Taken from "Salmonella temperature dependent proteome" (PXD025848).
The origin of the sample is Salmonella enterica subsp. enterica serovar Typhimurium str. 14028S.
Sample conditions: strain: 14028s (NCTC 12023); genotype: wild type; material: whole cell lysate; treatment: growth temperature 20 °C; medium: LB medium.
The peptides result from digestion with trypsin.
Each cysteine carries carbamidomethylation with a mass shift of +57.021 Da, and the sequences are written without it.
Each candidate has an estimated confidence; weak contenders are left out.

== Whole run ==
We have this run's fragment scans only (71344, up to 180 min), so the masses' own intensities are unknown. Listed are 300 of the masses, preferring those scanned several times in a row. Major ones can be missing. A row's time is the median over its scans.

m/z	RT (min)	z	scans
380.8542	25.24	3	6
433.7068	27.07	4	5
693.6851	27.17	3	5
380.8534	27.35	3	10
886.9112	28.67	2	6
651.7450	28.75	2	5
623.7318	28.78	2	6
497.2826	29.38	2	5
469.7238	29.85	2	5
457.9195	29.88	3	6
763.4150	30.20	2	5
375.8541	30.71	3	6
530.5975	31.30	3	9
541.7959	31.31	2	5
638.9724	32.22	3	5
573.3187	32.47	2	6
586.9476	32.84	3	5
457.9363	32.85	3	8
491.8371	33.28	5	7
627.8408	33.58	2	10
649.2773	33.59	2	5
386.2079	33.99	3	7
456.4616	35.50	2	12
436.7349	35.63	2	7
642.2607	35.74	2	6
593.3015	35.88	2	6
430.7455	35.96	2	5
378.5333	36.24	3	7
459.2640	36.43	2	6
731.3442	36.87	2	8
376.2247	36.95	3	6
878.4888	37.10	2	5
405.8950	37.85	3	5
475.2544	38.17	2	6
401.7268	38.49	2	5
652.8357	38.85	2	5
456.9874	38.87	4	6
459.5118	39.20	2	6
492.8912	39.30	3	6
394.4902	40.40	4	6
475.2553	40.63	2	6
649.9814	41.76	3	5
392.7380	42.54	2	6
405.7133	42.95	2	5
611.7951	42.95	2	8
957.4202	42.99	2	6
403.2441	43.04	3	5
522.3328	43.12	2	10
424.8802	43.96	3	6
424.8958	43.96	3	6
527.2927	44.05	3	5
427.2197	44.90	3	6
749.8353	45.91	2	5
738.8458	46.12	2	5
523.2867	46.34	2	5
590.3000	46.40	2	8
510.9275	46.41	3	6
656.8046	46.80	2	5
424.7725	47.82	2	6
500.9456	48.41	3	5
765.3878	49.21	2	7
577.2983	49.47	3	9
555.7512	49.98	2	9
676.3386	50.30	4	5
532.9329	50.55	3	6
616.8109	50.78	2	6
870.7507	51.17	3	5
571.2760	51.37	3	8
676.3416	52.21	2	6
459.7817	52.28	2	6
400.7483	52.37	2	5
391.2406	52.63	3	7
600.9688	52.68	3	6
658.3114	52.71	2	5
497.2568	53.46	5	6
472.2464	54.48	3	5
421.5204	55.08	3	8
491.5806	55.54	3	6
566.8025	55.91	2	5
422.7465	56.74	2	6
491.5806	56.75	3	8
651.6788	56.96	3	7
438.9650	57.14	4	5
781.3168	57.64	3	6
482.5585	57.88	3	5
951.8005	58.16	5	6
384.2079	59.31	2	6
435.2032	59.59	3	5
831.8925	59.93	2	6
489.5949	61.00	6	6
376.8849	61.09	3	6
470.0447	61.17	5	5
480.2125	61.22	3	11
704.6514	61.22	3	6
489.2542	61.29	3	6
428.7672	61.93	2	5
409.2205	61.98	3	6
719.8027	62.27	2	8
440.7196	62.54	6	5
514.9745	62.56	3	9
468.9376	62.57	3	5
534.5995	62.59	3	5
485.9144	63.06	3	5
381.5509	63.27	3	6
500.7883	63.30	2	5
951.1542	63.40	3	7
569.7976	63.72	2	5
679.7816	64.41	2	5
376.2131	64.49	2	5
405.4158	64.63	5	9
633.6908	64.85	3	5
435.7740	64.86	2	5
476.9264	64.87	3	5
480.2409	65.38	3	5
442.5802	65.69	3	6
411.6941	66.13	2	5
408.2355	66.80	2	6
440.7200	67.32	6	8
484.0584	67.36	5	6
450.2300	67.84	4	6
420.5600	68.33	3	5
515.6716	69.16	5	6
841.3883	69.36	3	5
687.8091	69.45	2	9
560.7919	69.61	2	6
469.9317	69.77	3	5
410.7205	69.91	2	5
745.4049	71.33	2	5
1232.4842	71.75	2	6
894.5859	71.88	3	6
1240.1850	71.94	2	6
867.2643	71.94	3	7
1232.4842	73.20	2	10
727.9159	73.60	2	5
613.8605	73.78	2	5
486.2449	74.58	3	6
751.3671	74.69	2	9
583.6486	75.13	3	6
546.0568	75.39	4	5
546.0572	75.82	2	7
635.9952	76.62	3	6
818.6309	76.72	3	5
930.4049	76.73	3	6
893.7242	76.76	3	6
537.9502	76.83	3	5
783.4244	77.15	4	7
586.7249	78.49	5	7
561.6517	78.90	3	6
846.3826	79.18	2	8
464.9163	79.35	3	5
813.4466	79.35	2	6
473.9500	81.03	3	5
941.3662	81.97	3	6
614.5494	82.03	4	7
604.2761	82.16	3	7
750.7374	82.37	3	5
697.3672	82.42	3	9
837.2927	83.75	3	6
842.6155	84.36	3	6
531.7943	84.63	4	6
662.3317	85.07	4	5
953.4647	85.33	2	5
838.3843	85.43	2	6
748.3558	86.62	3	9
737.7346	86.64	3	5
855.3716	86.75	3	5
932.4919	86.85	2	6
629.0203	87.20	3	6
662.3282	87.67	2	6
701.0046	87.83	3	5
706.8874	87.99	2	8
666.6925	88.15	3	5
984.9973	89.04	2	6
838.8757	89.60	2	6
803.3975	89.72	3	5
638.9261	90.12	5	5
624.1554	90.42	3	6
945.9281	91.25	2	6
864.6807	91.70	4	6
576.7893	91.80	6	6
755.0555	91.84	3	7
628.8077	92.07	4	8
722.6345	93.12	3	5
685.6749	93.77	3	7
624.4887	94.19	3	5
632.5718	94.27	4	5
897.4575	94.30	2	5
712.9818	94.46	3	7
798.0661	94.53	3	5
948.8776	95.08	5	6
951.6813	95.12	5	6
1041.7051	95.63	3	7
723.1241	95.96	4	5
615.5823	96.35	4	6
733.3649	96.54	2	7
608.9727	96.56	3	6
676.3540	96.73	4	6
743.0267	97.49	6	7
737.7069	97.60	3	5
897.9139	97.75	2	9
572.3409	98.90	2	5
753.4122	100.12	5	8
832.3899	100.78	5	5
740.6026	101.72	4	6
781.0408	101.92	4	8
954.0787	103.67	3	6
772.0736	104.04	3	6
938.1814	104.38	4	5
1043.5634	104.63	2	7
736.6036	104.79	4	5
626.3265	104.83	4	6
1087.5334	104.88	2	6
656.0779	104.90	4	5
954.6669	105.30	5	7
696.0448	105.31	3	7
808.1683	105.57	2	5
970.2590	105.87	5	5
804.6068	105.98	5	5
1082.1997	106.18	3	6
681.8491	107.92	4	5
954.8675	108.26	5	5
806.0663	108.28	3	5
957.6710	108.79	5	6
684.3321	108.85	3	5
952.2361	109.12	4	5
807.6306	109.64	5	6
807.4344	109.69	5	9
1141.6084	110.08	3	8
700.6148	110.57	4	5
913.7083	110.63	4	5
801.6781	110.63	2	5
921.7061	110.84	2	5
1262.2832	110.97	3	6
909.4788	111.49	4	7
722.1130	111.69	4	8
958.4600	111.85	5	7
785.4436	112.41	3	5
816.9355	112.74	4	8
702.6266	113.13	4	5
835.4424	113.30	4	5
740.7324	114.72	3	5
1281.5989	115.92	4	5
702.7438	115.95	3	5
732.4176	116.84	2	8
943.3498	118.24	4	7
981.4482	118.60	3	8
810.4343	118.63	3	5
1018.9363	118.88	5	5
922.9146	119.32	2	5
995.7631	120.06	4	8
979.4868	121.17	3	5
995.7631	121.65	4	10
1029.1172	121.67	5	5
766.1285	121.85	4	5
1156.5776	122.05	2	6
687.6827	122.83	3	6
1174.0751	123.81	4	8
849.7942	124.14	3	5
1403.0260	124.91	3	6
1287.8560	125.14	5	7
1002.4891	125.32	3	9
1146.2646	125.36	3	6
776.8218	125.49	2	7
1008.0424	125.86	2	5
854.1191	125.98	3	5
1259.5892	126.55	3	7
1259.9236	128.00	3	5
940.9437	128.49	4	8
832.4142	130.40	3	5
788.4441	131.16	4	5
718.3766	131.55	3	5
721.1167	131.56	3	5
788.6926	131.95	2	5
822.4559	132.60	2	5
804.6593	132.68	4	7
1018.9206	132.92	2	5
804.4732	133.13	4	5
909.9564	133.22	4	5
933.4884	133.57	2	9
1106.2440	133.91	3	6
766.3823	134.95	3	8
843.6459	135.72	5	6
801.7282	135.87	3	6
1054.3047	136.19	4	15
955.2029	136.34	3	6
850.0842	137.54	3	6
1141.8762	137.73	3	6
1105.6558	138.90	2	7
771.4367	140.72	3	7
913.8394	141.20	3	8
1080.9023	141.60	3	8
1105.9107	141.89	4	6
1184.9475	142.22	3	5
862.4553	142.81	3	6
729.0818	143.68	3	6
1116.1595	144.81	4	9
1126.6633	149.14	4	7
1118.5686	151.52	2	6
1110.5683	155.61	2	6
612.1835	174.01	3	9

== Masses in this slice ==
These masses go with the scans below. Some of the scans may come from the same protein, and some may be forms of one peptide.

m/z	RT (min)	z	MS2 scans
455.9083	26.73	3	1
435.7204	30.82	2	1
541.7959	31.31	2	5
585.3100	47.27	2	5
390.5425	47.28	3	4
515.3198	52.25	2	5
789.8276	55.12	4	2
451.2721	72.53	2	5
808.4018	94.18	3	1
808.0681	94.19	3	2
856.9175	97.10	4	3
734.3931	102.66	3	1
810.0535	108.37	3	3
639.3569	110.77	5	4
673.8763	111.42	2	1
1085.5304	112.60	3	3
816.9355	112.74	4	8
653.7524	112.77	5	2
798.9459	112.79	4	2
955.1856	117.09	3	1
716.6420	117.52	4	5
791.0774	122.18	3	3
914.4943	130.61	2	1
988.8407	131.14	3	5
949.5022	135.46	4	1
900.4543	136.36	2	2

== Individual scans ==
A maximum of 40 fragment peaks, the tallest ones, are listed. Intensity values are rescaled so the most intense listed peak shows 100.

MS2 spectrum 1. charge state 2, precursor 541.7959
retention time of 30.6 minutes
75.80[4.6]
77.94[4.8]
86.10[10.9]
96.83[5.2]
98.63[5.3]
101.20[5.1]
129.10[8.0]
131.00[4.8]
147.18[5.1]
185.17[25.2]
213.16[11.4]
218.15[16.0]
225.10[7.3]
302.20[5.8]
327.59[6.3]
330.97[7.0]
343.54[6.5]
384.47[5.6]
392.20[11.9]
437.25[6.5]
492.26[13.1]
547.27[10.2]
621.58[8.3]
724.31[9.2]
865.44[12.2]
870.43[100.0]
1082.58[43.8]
Fragment annotation: imm. L/I 86.10 | y1-18 129.10 | a2 185.17 | b2 213.16 | y2 218.15 | int SH 225.10 | y7^2+ 392.20 | b4 437.25 | y9^2+ 492.26 | y5 547.27 | b8 865.44 | y8 870.43 | precursor 1082.58
Proposed peptide: VISHVEAEAK
How sure: 99%

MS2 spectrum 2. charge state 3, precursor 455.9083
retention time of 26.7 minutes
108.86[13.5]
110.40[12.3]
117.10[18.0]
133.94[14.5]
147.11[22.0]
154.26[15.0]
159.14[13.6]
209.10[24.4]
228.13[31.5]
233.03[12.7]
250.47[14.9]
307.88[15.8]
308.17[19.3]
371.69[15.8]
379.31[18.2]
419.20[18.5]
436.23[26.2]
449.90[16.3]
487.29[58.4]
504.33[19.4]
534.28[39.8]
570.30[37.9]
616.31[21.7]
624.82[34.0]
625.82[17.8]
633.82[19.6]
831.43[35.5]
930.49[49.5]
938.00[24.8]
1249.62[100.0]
Fragment annotation: y1 147.11 | int AH 209.10 | b2 228.13 | int AHV 308.17 | y7-18^2+ 371.69 | b4-17 419.20 | b4 436.23 | precursor-18^3+ 449.90 | y4 487.29 | y10^2+ 534.28 | y12-18^2+ 624.82 | y12^2+ 633.82 | y8 831.43 | y9 930.49 | y12-17 1249.62
Proposed peptide: VQAHVAEGSPKDK
How sure: 99%

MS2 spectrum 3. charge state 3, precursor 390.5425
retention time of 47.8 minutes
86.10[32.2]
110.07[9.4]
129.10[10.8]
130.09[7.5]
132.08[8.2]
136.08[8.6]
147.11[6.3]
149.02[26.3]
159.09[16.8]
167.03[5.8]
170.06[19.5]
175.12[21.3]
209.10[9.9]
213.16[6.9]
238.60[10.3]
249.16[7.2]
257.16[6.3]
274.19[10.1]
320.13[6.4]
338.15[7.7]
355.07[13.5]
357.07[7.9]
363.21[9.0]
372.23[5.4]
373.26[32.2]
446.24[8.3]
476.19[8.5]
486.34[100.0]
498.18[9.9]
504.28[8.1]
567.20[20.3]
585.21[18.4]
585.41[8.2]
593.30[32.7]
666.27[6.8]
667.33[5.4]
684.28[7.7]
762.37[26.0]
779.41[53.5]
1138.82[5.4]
Fragment annotation: imm. L/I 86.10 | imm. H 110.07 | y1 175.12 | b2 209.10 | int VL 213.16 | y2-17 257.16 | y2 274.19 | b3-18 320.13 | b3 338.15 | y3 373.26 | y4 486.34 | b4 498.18 | b5-18 567.20 | b5 585.21 | y5 585.41 | b6-18 666.27 | b6 684.28
Proposed peptide: HAECSVLVVR
How sure: 99%

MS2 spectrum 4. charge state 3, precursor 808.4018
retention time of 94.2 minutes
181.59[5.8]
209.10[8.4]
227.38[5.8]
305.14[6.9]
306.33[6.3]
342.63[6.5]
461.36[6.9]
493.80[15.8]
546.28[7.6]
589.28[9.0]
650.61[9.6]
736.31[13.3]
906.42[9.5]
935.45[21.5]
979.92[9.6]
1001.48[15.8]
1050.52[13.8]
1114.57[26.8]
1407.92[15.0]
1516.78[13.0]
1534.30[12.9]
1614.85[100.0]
Fragment annotation: b2 209.10 | b3-18 305.14 | b12-18^2+ 589.28 | b7 736.31 | b9 906.42 | y8 1001.48 | y19^2+ 1050.52 | y9 1114.57 | y13 1516.78
Proposed peptide: HANPCGVAVSTTILDAYDRAYK as its M+1 isotope
How sure: 90%

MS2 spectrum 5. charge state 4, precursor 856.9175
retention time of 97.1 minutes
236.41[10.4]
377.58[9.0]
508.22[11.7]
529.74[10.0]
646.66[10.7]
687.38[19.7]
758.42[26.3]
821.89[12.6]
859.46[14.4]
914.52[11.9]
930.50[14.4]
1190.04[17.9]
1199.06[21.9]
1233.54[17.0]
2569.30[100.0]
Fragment annotation: b9^2+ 508.22 | y6 687.38 | y7 758.42 | y8 859.46 | y9 930.50 | b21-17^2+ 1190.04 | b11 1233.54
Proposed peptide: YGENSHQQAAFYIEENVKEASVATAQQVQGK
How sure: 60%

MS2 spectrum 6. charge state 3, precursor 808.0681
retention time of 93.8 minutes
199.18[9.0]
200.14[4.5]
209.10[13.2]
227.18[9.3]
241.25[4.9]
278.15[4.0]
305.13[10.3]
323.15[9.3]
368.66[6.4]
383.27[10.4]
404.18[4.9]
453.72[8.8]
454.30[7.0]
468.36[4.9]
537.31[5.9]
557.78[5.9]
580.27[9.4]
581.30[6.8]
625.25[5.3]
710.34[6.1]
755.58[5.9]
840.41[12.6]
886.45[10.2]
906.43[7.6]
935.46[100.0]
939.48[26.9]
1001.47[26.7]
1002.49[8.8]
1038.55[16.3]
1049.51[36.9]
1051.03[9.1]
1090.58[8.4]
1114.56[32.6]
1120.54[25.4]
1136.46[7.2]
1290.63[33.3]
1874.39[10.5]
Fragment annotation: b2 209.10 | b3-18 305.13 | b3 323.15 | b7^2+ 368.66 | b8^2+ 404.18 | b9^2+ 453.72 | y4 537.31 | y9^2+ 557.78 | y7 886.45 | b9 906.43 | y8 1001.47 | y9 1114.56 | b13-18 1290.63
Proposed peptide: HANPCGVAVSTTILDAYDRAYK
How sure: 90%
Probable second peptide in the scan: LIVGLANPGAEYAATR/2 at m/z 808.45, with b2 227.18 | b4 383.27 | y9 935.46 | y10 1049.51 | y11 1120.54

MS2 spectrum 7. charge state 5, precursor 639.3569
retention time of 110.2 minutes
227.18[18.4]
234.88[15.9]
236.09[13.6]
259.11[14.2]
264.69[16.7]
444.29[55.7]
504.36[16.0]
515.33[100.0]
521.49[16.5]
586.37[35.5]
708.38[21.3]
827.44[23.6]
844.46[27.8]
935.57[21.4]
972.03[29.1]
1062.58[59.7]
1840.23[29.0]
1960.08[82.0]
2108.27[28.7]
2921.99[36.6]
Fragment annotation: int II 227.18 | y4 444.29 | y5 515.33 | y6 586.37 | b19^3+ 708.38 | y9-17 827.44 | y9 844.46 | b18-17^2+ 972.03 | b18 1960.08
Proposed peptide: KLPADMVIIASHRPDITTYLLGSNAAAVVR
How sure: 60%

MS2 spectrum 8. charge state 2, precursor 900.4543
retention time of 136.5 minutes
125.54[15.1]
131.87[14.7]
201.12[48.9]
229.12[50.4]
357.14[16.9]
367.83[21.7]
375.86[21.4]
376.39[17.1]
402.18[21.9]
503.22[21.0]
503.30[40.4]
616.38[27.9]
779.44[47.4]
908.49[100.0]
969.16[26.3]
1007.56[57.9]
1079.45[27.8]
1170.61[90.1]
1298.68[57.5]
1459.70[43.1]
Fragment annotation: a2 201.12 | b2 229.12 | int LCQ 402.18 | y4 503.30 | y5 616.38 | y6 779.44 | y7 908.49 | y8 1007.56 | y9 1170.61 | y10 1298.68
Proposed peptide: DILCQYVEYITNIR
How sure: 99%

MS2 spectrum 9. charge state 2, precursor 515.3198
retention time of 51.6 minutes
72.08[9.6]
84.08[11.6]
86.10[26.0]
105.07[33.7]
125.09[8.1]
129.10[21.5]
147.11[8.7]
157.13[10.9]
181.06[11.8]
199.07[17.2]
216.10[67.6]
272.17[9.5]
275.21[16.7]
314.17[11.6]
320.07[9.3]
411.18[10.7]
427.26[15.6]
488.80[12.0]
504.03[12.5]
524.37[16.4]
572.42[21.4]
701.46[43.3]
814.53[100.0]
Fragment annotation: imm. K-17 84.08 | imm. L/I 86.10 | y1-18 129.10 | y1 147.11 | b2-17 199.07 | b2 216.10 | y2 275.21 | int LEAI 427.26 | y5 572.42 | y6 701.46 | y7 814.53
Proposed peptide: SQLEAIIKK
How sure: 99%

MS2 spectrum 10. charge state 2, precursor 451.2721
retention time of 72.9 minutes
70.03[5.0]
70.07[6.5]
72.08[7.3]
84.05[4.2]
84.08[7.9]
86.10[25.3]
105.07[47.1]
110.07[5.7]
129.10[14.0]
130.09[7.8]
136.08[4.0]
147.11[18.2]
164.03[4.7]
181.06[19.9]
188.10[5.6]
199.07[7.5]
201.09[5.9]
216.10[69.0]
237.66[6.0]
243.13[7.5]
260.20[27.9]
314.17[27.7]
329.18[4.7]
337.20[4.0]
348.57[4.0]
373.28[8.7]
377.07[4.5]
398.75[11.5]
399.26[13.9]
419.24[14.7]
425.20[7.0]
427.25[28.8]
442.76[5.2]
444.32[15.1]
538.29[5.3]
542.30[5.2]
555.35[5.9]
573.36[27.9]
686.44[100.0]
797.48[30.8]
Relative to scan 9, the neutral mass is about 128.10 Da lighter. Shared peaks include scan 9's b2 and y1. Shifted by that mass: that scan's y5 to 444.32 (y4 here), y6 to 573.36 (y5 here), y7 to 686.44 (y6 here).
Fragment annotation: imm. E-18 84.05 | imm. K-17 84.08 | imm. L/I 86.10 | y1-18 129.10 | y1-17 130.09 | y1 147.11 | a2 188.10 | b2-17 199.07 | int EA 201.09 | b2 216.10 | int LE 243.13 | y2 260.20 | int LEA 314.17 | b3 329.18 | y3 373.28 | y7-18^2+ 398.75 | int LEAI 427.25 | precursor-17^2+ 442.76 | y4 444.32 | y5-18 555.35 | y5 573.36 | y6 686.44 | y7-17 797.48
Proposed peptide: SQLEAIIK
How sure: 99%

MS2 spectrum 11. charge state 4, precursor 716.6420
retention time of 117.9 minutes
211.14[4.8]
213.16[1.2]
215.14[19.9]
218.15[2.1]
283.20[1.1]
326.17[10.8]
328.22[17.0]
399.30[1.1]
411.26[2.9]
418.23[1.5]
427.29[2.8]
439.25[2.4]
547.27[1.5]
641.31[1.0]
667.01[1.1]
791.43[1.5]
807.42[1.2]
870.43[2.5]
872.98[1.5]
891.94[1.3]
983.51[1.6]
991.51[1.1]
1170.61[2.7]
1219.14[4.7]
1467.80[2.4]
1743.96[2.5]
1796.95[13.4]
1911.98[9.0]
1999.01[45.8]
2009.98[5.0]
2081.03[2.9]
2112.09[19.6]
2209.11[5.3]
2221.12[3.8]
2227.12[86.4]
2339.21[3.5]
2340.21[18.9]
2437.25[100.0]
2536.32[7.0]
Relative to scan 1, this peptide measures about 1780.96 Da heavier. Recurring here: that scan's y2, y5 and y8.
Fragment annotation: int PI 211.14 | int LV 213.16 | b2 215.14 | y2 218.15 | int PID 326.17 | b3 328.22 | a4 399.30 | y4 418.23 | b4 427.29 | int PIDI 439.25 | y5 547.27 | int PIDISD 641.31 | y18^3+ 667.01 | y8 870.43 | y21^2+ 1170.61 | y22^2+ 1219.14 | y13 1467.80 | y16 1796.95 | y17 1911.98 | y18 1999.01 | y19 2112.09 | y20-18 2209.11 | y20 2227.12 | y21 2340.21 | y22 2437.25 | y23 2536.32
Proposed peptide: TILVPIDISDSELTQRVISHVEAEAK
How sure: 99%

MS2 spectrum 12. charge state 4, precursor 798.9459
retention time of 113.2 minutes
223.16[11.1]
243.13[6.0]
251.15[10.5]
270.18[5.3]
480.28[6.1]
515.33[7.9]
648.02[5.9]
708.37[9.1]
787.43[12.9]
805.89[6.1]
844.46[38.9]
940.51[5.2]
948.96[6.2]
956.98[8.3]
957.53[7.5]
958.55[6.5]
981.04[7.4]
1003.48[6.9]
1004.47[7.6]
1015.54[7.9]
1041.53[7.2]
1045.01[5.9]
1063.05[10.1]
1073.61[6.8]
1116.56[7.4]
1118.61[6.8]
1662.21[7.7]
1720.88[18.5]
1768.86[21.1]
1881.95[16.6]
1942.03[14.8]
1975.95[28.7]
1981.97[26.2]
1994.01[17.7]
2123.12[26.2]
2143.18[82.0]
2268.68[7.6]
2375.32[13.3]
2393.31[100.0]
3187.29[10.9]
Fragment annotation: int AVV 270.18 | y5 515.33 | b19^3+ 708.37 | y8 787.43 | y9 844.46 | y10-17 940.51 | y10 957.53 | b20^2+ 1118.61 | b18-18 1942.03 | b19 2123.12
Proposed peptide: KLPADMVIIASHRPDITTYLLGSNAAAVVR
How sure: 60%

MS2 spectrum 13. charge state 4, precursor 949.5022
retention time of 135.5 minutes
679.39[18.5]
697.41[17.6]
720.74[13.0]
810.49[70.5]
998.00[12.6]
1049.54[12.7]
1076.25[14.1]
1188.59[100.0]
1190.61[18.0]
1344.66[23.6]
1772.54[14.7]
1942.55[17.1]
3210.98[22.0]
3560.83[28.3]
Fragment annotation: b6-18 679.39 | b6 697.41 | b7 810.49 | y11 1188.59
Proposed peptide: VHFLTVIPSLPYYASLGLAYSAELPAMDDLKAEAK as its M+1 isotope
How sure: 60%

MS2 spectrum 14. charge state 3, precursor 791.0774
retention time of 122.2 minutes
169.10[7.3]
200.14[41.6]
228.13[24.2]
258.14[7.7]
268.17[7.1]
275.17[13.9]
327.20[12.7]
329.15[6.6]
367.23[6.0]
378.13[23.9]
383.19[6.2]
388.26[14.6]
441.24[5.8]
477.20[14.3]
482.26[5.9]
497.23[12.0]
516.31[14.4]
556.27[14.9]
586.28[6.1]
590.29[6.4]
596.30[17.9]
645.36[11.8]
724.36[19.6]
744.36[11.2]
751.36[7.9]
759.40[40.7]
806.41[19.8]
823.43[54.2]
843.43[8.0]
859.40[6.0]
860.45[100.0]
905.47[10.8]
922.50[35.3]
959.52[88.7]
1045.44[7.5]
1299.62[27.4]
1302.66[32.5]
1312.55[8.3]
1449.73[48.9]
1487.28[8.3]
Fragment annotation: int PA 169.10 | a2 200.14 | b2 228.13 | y2-17 258.14 | int PAV 268.17 | y2 275.17 | b3 327.20 | int VND 329.15 | int PAVV 367.23 | int FDD 378.13 | int DPAV 383.19 | y3 388.26 | b4 441.24 | int VFDD 477.20 | y4 516.31 | b5 556.27 | y5 645.36 | b7 724.36 | y6 759.40 | b8-17 806.41 | b8 823.43 | y7-17 843.43 | y7 860.45 | b9-17 905.47 | b9 922.50 | y8 959.52 | b12 1299.62 | y11 1302.66 | y12 1449.73
Proposed peptide: NIVNDPAVVFDDIVTNEQIQK
How sure: 99%

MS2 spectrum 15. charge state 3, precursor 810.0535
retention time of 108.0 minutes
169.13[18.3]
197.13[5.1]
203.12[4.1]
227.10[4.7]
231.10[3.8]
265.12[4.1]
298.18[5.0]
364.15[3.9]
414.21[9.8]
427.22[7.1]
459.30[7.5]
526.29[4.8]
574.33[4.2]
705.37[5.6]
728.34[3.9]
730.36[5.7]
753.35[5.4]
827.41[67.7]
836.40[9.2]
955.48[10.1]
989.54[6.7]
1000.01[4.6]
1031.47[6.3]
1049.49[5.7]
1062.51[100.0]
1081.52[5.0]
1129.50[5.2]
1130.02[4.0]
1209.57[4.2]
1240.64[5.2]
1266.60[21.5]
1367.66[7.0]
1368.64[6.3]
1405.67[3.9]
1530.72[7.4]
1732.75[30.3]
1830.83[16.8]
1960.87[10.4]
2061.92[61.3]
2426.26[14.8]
Fragment annotation: int PV-28 169.13 | int PV 197.13 | int PE 227.10 | int TE 231.10 | int YT 265.12 | int PVT 298.18 | int PVTE 427.22 | y4 459.30 | int PVTEV 526.29 | y5 574.33 | y6 705.37 | y20^3+ 753.35 | y7 836.40 | y18^2+ 1031.47 | y9 1062.51 | y10 1209.57 | y11 1266.60 | y12 1367.66 | y13 1530.72 | y15 1732.75 | y17 1960.87 | y18 2061.92
Proposed peptide: GLPVTEVSDYTGFPEMMDGRVK
How sure: 99%

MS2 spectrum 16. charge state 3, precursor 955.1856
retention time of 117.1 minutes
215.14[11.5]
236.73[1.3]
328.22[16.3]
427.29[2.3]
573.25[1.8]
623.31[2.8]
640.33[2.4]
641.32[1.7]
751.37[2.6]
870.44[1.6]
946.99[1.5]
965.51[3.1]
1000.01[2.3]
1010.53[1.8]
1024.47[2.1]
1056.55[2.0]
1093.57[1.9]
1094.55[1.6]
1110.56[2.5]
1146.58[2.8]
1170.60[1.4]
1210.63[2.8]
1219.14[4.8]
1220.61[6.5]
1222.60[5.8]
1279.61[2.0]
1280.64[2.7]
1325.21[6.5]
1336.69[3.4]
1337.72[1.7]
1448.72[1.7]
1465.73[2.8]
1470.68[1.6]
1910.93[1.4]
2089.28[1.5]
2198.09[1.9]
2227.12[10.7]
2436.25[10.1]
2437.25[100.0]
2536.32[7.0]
Same neutral mass as scan 11, in a different charge state. Recurring here: that scan's b3, b4, y8, y20, y21^2+, y22, y22^2+ and y23.
Fragment annotation: b2 215.14 | b3 328.22 | b4 427.29 | y8 870.44 | y9-18 965.51 | y18^2+ 1000.01 | y19^2+ 1056.55 | y21^2+ 1170.60 | y22^2+ 1219.14 | y24^2+ 1325.21 | y20 2227.12 | y22 2437.25 | y23 2536.32
Proposed peptide: TILVPIDISDSELTQRVISHVEAEAK
How sure: 90%

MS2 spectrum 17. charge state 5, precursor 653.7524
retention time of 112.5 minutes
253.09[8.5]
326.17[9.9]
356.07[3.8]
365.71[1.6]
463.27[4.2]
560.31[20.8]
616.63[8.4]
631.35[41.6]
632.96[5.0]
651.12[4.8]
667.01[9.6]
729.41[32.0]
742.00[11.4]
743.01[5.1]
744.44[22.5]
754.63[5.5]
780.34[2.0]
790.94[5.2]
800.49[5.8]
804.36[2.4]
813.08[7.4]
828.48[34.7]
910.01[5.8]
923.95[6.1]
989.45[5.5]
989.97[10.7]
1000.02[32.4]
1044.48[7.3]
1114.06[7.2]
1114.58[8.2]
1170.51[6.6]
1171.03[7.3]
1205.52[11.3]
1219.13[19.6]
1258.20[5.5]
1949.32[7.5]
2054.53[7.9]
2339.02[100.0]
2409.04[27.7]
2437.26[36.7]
Relative to scan 11, the neutral mass is about 401.19 Da heavier. Recurring here: scan 11's y18^3+, y22 and y22^2+. Moved by the same mass: scan 11's b3 to 729.41 (b6 here), b4 to 828.48 (b7 here).
Fragment annotation: int PID 326.17 | b8^2+ 463.27 | y18^3+ 667.01 | b6 729.41 | y14^2+ 790.94 | y22^3+ 813.08 | b7 828.48 | y18^2+ 1000.02 | y20^2+ 1114.06 | y22^2+ 1219.13 | y22 2437.26
Proposed peptide: MNRTILVPIDISDSELTQRVISHVEAEAK
How sure: 60%

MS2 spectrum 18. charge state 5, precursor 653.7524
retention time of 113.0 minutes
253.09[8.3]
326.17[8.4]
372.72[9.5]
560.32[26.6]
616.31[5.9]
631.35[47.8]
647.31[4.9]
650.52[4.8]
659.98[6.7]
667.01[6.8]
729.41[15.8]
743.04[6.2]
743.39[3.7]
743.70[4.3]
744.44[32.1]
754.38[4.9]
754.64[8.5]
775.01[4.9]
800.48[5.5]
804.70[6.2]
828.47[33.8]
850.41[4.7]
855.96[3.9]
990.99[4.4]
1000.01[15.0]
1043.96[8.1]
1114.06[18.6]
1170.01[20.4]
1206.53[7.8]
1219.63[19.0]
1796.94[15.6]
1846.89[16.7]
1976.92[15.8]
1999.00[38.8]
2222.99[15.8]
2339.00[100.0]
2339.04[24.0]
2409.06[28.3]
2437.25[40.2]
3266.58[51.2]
Relative to scan 11, this peptide measures about 401.19 Da heavier. Recurring here: that scan's y16, y18, y18^3+ and y22. Shifted by that mass: that scan's b3 to 729.41 (b6 here), b4 to 828.47 (b7 here).
Fragment annotation: int PID 326.17 | y18^3+ 667.01 | b6 729.41 | y20^3+ 743.04 | a7 800.48 | b7 828.47 | y18-18^2+ 990.99 | y18^2+ 1000.01 | y20^2+ 1114.06 | y16 1796.94 | y18 1999.00 | y22 2437.25
Proposed peptide: MNRTILVPIDISDSELTQRVISHVEAEAK
How sure: 60%

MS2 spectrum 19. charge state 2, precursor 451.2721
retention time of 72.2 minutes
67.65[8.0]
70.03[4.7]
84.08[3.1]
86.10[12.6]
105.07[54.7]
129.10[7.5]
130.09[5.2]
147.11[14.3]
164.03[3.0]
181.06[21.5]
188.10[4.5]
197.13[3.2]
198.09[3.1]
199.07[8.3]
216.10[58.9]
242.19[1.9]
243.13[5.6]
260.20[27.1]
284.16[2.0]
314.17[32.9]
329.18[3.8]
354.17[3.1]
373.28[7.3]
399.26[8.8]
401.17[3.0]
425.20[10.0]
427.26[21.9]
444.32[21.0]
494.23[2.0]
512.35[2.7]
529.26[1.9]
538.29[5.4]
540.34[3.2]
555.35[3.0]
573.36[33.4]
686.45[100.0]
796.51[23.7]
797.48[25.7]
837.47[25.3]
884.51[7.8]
Same precursor as scan 10. Shared peaks include scan 10's b2, b3, y1, y2, y3, y4, y5 and y6.
Fragment annotation: imm. K-17 84.08 | imm. L/I 86.10 | y1-18 129.10 | y1-17 130.09 | y1 147.11 | a2 188.10 | b2-18 198.09 | b2-17 199.07 | b2 216.10 | y2-18 242.19 | int LE 243.13 | y2 260.20 | int LEA 314.17 | b3 329.18 | y3 373.28 | int LEAI 427.26 | y4 444.32 | b5 529.26 | y5-18 555.35 | y5 573.36 | y6 686.45 | y7-17 797.48
Proposed peptide: SQLEAIIK
How sure: 99%

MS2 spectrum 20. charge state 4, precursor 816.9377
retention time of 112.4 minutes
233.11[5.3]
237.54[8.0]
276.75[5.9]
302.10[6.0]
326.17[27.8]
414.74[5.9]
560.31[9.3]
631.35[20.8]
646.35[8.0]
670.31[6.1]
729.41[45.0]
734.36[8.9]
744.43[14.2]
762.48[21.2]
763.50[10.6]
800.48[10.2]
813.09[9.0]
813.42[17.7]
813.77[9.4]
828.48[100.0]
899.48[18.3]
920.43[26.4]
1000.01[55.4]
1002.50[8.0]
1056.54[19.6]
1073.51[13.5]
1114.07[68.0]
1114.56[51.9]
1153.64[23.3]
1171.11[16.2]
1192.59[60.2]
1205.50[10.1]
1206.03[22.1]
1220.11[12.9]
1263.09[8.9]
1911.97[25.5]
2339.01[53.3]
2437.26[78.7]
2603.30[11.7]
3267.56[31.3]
Compared with scan 11, this peptide measures about 401.18 Da heavier. Recurring here: scan 11's y17 and y22. Shifted by that mass: scan 11's b3 to 729.41 (b6 here), b4 to 828.48 (b7 here).
Fragment annotation: int PID 326.17 | b7^2+ 414.74 | y6 646.35 | b6 729.41 | y22^3+ 813.09 | b7 828.48 | b16^2+ 899.48 | y18^2+ 1000.01 | y19^2+ 1056.54 | y20^2+ 1114.07 | b10 1153.64 | y17 1911.97 | y22 2437.26
Proposed peptide: MNRTILVPIDISDSELTQRVISHVEAEAK
How sure: 90%

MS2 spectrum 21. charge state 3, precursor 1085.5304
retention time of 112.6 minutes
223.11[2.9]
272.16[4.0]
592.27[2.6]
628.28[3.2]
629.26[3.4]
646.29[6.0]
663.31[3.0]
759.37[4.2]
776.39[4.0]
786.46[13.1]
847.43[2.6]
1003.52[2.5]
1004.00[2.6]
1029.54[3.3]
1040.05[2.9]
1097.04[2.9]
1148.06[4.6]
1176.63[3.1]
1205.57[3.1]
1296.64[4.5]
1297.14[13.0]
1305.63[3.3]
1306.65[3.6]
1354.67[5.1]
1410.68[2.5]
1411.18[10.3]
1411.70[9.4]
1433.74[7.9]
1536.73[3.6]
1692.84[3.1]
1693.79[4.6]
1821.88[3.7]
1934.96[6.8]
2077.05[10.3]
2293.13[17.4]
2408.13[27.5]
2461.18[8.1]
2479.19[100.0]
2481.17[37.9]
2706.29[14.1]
Fragment annotation: b3 272.16 | b6-17 646.29 | b6 663.31 | b7-17 759.37 | b7 776.39 | y7 786.46 | b8 847.43 | y17^2+ 1003.52 | y9 1029.54 | y10 1176.63 | y23^2+ 1296.64 | y23^2+ M+1 1297.14 | y11 1305.63 | y25^2+ 1410.68 | y12 1433.74 | y14 1692.84 | y15 1821.88 | y16 1934.96 | y18 2077.05 | y20 2293.13 | y21 2408.13 | y22-18 2461.18 | y22 2479.19 | y24 2706.29
Proposed peptide: ALSYNNIADTDAALECVKEFNEPACVIVK
How sure: 99%

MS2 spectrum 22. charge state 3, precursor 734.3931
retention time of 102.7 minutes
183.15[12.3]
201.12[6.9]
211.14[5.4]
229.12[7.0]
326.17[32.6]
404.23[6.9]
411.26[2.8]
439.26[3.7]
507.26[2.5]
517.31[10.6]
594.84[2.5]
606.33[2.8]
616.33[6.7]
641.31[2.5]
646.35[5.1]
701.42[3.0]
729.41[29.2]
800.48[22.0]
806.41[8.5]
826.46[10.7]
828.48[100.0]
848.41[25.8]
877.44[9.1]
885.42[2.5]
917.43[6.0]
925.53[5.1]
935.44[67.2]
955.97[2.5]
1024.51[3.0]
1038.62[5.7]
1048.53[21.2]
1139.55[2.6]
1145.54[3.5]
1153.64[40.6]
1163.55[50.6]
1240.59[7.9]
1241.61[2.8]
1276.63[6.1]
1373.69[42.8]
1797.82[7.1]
Relative to scan 20, this peptide measures about 1063.56 Da lighter. The peaks in common include that scan's b6, b7 and b10. Shifted by that mass: scan 20's y17 to 848.41 (y7 here), y22 to 1373.69 (y12 here).
Fragment annotation: int PI-28 183.15 | int IS 201.12 | int PI 211.14 | int ID 229.12 | int PID 326.17 | y3 404.23 | int PIDI 439.26 | y4 517.31 | b5 616.33 | int PIDISD 641.31 | y5 646.35 | a6 701.42 | b6 729.41 | a7 800.48 | b7 828.48 | y7 848.41 | y8-18 917.43 | b8 925.53 | y8 935.44 | b9 1038.62 | y9 1048.53 | y10-18 1145.54 | b10 1153.64 | y10 1163.55 | y11 1276.63 | y12 1373.69
Proposed peptide: MNRTILVPIDISDSELTQR
How sure: 99%

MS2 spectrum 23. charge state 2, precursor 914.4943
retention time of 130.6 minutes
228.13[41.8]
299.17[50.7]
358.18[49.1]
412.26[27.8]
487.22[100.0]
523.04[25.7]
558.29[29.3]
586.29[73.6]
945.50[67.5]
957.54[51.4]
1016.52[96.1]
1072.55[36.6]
Fragment annotation: b3 358.18 | b4 487.22 | a5 558.29 | b5 586.29 | y9 945.50 | y10 1016.52
Proposed peptide: (pyro)-QFVEVIIAPSATEEALK
How sure: 90%

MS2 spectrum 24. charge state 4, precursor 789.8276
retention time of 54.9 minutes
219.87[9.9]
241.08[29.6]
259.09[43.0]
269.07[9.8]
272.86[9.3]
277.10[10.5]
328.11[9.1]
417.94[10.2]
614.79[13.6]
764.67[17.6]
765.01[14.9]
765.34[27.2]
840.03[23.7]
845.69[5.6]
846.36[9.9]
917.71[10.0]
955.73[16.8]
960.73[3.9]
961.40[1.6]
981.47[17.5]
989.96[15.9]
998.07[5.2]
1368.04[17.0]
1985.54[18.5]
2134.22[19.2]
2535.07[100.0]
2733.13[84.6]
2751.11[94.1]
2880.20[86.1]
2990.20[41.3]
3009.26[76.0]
Fragment annotation: nothing assigned
Proposed peptide: not identified

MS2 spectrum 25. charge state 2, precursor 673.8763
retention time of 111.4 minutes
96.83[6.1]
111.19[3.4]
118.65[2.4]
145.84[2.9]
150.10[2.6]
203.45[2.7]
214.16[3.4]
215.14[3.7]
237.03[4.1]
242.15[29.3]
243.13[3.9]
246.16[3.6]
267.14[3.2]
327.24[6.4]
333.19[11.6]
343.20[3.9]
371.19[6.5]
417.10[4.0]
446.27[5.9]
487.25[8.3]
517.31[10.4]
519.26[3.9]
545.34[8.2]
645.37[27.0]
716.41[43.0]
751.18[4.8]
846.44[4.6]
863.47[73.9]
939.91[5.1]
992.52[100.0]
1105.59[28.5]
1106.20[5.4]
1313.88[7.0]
Fragment annotation: a3 214.16 | int IE-28 215.14 | b3 242.15 | int IE 243.13 | y2 246.16 | y3 333.19 | int ALSA 343.20 | y4 446.27 | y5 517.31 | y6 645.37 | y7 716.41 | y8-17 846.44 | y8 863.47 | y9 992.52
Proposed peptide: AGIIEFAQALSAR
How sure: 99%

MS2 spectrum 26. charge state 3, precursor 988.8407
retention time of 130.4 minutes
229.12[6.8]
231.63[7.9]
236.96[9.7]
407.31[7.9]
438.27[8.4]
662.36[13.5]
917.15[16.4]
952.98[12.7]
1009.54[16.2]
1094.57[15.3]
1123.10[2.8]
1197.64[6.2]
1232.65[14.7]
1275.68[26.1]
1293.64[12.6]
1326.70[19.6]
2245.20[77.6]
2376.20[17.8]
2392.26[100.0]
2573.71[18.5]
Fragment annotation: int LD 229.12 | y17^2+ 952.98 | y18^2+ 1009.54 | y21^2+ 1123.10 | y24^2+ 1275.68 | y21 2245.20 | y22 2392.26
Proposed peptide: TDPTSAFGGIIAFNRELDAETAQAIISR
How sure: 60%

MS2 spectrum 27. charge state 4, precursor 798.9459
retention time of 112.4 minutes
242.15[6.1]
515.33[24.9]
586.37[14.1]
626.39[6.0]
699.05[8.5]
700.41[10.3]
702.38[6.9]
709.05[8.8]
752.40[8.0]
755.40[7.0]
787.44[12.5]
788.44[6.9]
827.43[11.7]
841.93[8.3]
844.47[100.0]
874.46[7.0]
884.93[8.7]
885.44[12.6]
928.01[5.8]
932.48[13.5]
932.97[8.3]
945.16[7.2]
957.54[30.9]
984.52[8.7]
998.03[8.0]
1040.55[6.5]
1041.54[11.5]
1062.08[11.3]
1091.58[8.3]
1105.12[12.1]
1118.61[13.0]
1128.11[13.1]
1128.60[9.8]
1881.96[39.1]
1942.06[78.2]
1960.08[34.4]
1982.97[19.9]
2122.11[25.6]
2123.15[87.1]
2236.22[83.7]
Fragment annotation: int AAV 242.15 | y5 515.33 | y6 586.37 | y7 700.41 | b7 755.40 | y8 787.44 | y9-17 827.43 | y9 844.47 | y10 957.54 | y28^3+ 984.52 | b19^2+ 1062.08 | b20^2+ 1118.61 | b18-18 1942.06 | b18 1960.08 | b19 2123.15 | b20 2236.22
Proposed peptide: KLPADMVIIASHRPDITTYLLGSNAAAVVR
How sure: 90%

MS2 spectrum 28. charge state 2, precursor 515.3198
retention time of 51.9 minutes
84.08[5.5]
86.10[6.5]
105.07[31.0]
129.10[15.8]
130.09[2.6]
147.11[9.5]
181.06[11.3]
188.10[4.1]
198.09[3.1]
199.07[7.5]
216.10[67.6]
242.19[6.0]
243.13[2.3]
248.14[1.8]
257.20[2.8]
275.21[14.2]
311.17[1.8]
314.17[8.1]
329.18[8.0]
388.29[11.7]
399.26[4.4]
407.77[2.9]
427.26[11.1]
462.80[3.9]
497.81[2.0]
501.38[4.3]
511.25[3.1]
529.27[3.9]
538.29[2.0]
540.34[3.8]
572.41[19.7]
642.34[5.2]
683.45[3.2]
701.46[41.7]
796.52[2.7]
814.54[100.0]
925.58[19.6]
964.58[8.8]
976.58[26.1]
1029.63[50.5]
The same precursor as scan 9 and at about the same time. Recurring here: scan 9's b2, y1, y2, y5, y6 and y7.
Fragment annotation: imm. K-17 84.08 | imm. L/I 86.10 | y1-18 129.10 | y1-17 130.09 | y1 147.11 | a2 188.10 | b2-18 198.09 | b2-17 199.07 | b2 216.10 | int IK 242.19 | int LE 243.13 | y2-18 257.20 | y2 275.21 | b3-18 311.17 | int LEA 314.17 | b3 329.18 | y3 388.29 | y7-17^2+ 399.26 | y7^2+ 407.77 | int LEAI 427.26 | y8-18^2+ 462.80 | y4 501.38 | b5-18 511.25 | b5 529.27 | y5 572.41 | b6 642.34 | y6-18 683.45 | y6 701.46 | y7 814.54 | y8-17 925.58 | precursor 1029.63
Proposed peptide: SQLEAIIKK
How sure: 99%

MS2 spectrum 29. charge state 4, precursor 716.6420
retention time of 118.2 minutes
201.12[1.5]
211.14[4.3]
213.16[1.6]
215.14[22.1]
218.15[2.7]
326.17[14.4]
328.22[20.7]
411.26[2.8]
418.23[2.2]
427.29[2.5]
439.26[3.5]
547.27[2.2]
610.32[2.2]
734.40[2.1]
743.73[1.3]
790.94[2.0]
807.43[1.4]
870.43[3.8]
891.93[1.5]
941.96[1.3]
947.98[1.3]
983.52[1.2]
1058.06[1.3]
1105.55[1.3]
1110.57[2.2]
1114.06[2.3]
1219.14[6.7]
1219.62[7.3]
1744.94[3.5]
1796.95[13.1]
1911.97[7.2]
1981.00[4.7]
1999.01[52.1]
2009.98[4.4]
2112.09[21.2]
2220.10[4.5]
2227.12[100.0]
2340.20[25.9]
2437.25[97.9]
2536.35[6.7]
Same precursor as scan 11 and at about the same time. Recurring here: scan 11's y17, y18, y19, y20, y21, y22, y22^2+ and y23.
Fragment annotation: y2-17 201.12 | int PI 211.14 | int LV 213.16 | b2 215.14 | y2 218.15 | int PID 326.17 | b3 328.22 | y4 418.23 | b4 427.29 | int PIDI 439.26 | y5 547.27 | y13^2+ 734.40 | y14^2+ 790.94 | y8 870.43 | y17-17^2+ 947.98 | y9 983.52 | y20-17^2+ 1105.55 | y20^2+ 1114.06 | y22^2+ 1219.14 | y16 1796.95 | y17 1911.97 | y18-18 1981.00 | y18 1999.01 | y19 2112.09 | y20 2227.12 | y21 2340.20 | y22 2437.25 | y23 2536.35
Proposed peptide: TILVPIDISDSELTQRVISHVEAEAK
How sure: 99%

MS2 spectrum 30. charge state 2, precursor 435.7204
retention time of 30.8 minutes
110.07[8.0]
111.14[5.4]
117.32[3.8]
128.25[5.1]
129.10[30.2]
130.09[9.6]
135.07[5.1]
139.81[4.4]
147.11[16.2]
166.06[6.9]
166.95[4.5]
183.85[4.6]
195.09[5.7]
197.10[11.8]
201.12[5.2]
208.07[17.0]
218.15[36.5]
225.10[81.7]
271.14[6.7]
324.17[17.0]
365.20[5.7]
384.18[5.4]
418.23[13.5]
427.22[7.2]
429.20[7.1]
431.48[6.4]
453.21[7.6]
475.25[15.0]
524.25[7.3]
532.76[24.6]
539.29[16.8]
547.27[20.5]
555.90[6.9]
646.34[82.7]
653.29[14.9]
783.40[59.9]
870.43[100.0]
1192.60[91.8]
Relative to scan 1, this peptide measures about 212.15 Da lighter. Shared peaks include that scan's y2 and y5. Moved by the same mass: scan 1's b4 to 225.10 (b2 here), b8 to 653.29 (b6 here).
Fragment annotation: imm. H 110.07 | y1-18 129.10 | y1-17 130.09 | y1 147.11 | a2 197.10 | y2-17 201.12 | y2 218.15 | b2 225.10 | b3 324.17 | y4 418.23 | int VEAE 429.20 | b4 453.21 | b5 524.25 | y5 547.27 | y6 646.34 | b6 653.29 | y7 783.40 | precursor 870.43
Proposed peptide: SHVEAEAK
How sure: 99%

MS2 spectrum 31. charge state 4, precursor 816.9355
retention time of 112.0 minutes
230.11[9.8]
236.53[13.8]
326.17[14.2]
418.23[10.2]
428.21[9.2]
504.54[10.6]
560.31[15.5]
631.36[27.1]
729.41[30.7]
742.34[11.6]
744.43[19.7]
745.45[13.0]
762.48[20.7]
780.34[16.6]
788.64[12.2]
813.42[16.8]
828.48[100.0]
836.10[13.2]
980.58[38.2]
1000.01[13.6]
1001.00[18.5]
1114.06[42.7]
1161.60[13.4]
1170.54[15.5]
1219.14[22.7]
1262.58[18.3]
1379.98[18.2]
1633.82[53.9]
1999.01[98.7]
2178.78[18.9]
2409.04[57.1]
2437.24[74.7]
Same precursor as scan 20 and at about the same time. The peaks in common include that scan's b6, b7, y18^2+, y20^2+ and y22.
Fragment annotation: int TQ 230.11 | int PID 326.17 | y4 418.23 | b6 729.41 | b7 828.48 | y18^2+ 1000.01 | y20^2+ 1114.06 | y21-18^2+ 1161.60 | y22^2+ 1219.14 | y18 1999.01 | y22 2437.24
Proposed peptide: MNRTILVPIDISDSELTQRVISHVEAEAK
How sure: 60%

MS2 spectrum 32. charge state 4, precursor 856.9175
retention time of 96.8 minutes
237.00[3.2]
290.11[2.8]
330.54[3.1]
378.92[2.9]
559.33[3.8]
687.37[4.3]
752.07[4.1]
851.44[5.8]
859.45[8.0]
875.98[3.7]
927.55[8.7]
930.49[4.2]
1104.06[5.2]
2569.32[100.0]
Fragment annotation: y5 559.33 | y6 687.37 | y8 859.45 | y9 930.49
Proposed peptide: YGENSHQQAAFYIEENVKEASVATAQQVQGK
How sure: 60%

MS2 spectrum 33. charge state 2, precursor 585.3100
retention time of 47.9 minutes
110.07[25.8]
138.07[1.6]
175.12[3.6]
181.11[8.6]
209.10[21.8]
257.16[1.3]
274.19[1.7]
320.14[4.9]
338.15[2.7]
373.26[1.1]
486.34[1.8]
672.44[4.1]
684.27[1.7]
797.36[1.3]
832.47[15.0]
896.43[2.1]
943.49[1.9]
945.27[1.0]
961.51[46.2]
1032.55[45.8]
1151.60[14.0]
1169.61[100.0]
Same neutral mass as scan 3, at another charge and at about the same time. Shared peaks include scan 3's b2, b3, b6, y1, y2, y3 and y4.
Fragment annotation: imm. H 110.07 | y1 175.12 | a2 181.11 | b2 209.10 | y2-17 257.16 | y2 274.19 | b3-18 320.14 | b3 338.15 | y3 373.26 | y4 486.34 | y6 672.44 | b6 684.27 | b7 797.36 | y7 832.47 | b8 896.43 | y8-18 943.49 | y8 961.51 | y9 1032.55 | precursor 1169.61
Proposed peptide: HAECSVLVVR
How sure: 99%

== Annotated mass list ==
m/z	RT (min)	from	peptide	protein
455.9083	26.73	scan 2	VQAHVAEGSPKDK	uspF
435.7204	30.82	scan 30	SHVEAEAK	uspF
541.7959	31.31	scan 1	VISHVEAEAK	uspF
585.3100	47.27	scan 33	HAECSVLVVR	uspF
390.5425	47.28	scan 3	HAECSVLVVR	uspF
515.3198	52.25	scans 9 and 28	SQLEAIIKK	uspF
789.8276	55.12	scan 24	not assigned	-
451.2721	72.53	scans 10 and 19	SQLEAIIK	uspF
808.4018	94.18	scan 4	HANPCGVAVSTTILDAYDRAYK as its M+1 isotope	purH
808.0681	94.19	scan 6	HANPCGVAVSTTILDAYDRAYK	purH
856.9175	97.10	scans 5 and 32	YGENSHQQAAFYIEENVKEASVATAQQVQGK (uncertain)	purH, if the peptide is right
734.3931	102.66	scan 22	MNRTILVPIDISDSELTQR	uspF
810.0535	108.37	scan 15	GLPVTEVSDYTGFPEMMDGRVK	purH
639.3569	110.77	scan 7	KLPADMVIIASHRPDITTYLLGSNAAAVVR (uncertain)	uspF, if the peptide is right
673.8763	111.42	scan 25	AGIIEFAQALSAR	purH
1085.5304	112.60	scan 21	ALSYNNIADTDAALECVKEFNEPACVIVK	purH
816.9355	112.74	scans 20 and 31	MNRTILVPIDISDSELTQRVISHVEAEAK	uspF
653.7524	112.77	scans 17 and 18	MNRTILVPIDISDSELTQRVISHVEAEAK (uncertain)	uspF, if the peptide is right
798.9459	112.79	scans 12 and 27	KLPADMVIIASHRPDITTYLLGSNAAAVVR	uspF
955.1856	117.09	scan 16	TILVPIDISDSELTQRVISHVEAEAK	uspF
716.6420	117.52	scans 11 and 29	TILVPIDISDSELTQRVISHVEAEAK	uspF
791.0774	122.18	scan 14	NIVNDPAVVFDDIVTNEQIQK	nrdB
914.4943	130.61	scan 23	(pyro)-QFVEVIIAPSATEEALK	purH
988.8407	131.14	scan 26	TDPTSAFGGIIAFNRELDAETAQAIISR (uncertain)	purH, if the peptide is right
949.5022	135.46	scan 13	VHFLTVIPSLPYYASLGLAYSAELPAMDDLKAEAK as its M+1 isotope (uncertain)	uspF, if the peptide is right
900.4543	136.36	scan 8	DILCQYVEYITNIR	nrdB

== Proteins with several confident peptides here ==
- Scans 1, 2, 3, 9, 10, 11, 16, 19, 20, 22, 27, 28, 29, 30 and 33: 10 peptides of Universal stress protein F (uspF, P67091). These scans cover residues 1-29, 70-78, 86-98 and 105-144 of its 144 residues. Scans 7, 12, 13, 17, 18 and 31 may belong here too.
- Scans 4, 6, 15, 21, 23 and 25: 5 peptides of Bifunctional purine biosynthesis protein PurH (purH, P26978). These scans cover residues 18-30, 48-69, 259-309 and 338-354 of its 529 residues. Scans 5, 26 and 32 may belong here too.
- Scans 8 and 14: 2 peptides of Ribonucleoside-diphosphate reductase 1 subunit beta (nrdB, P37427). These scans cover residues 129-149 and 303-316 of its 376 residues.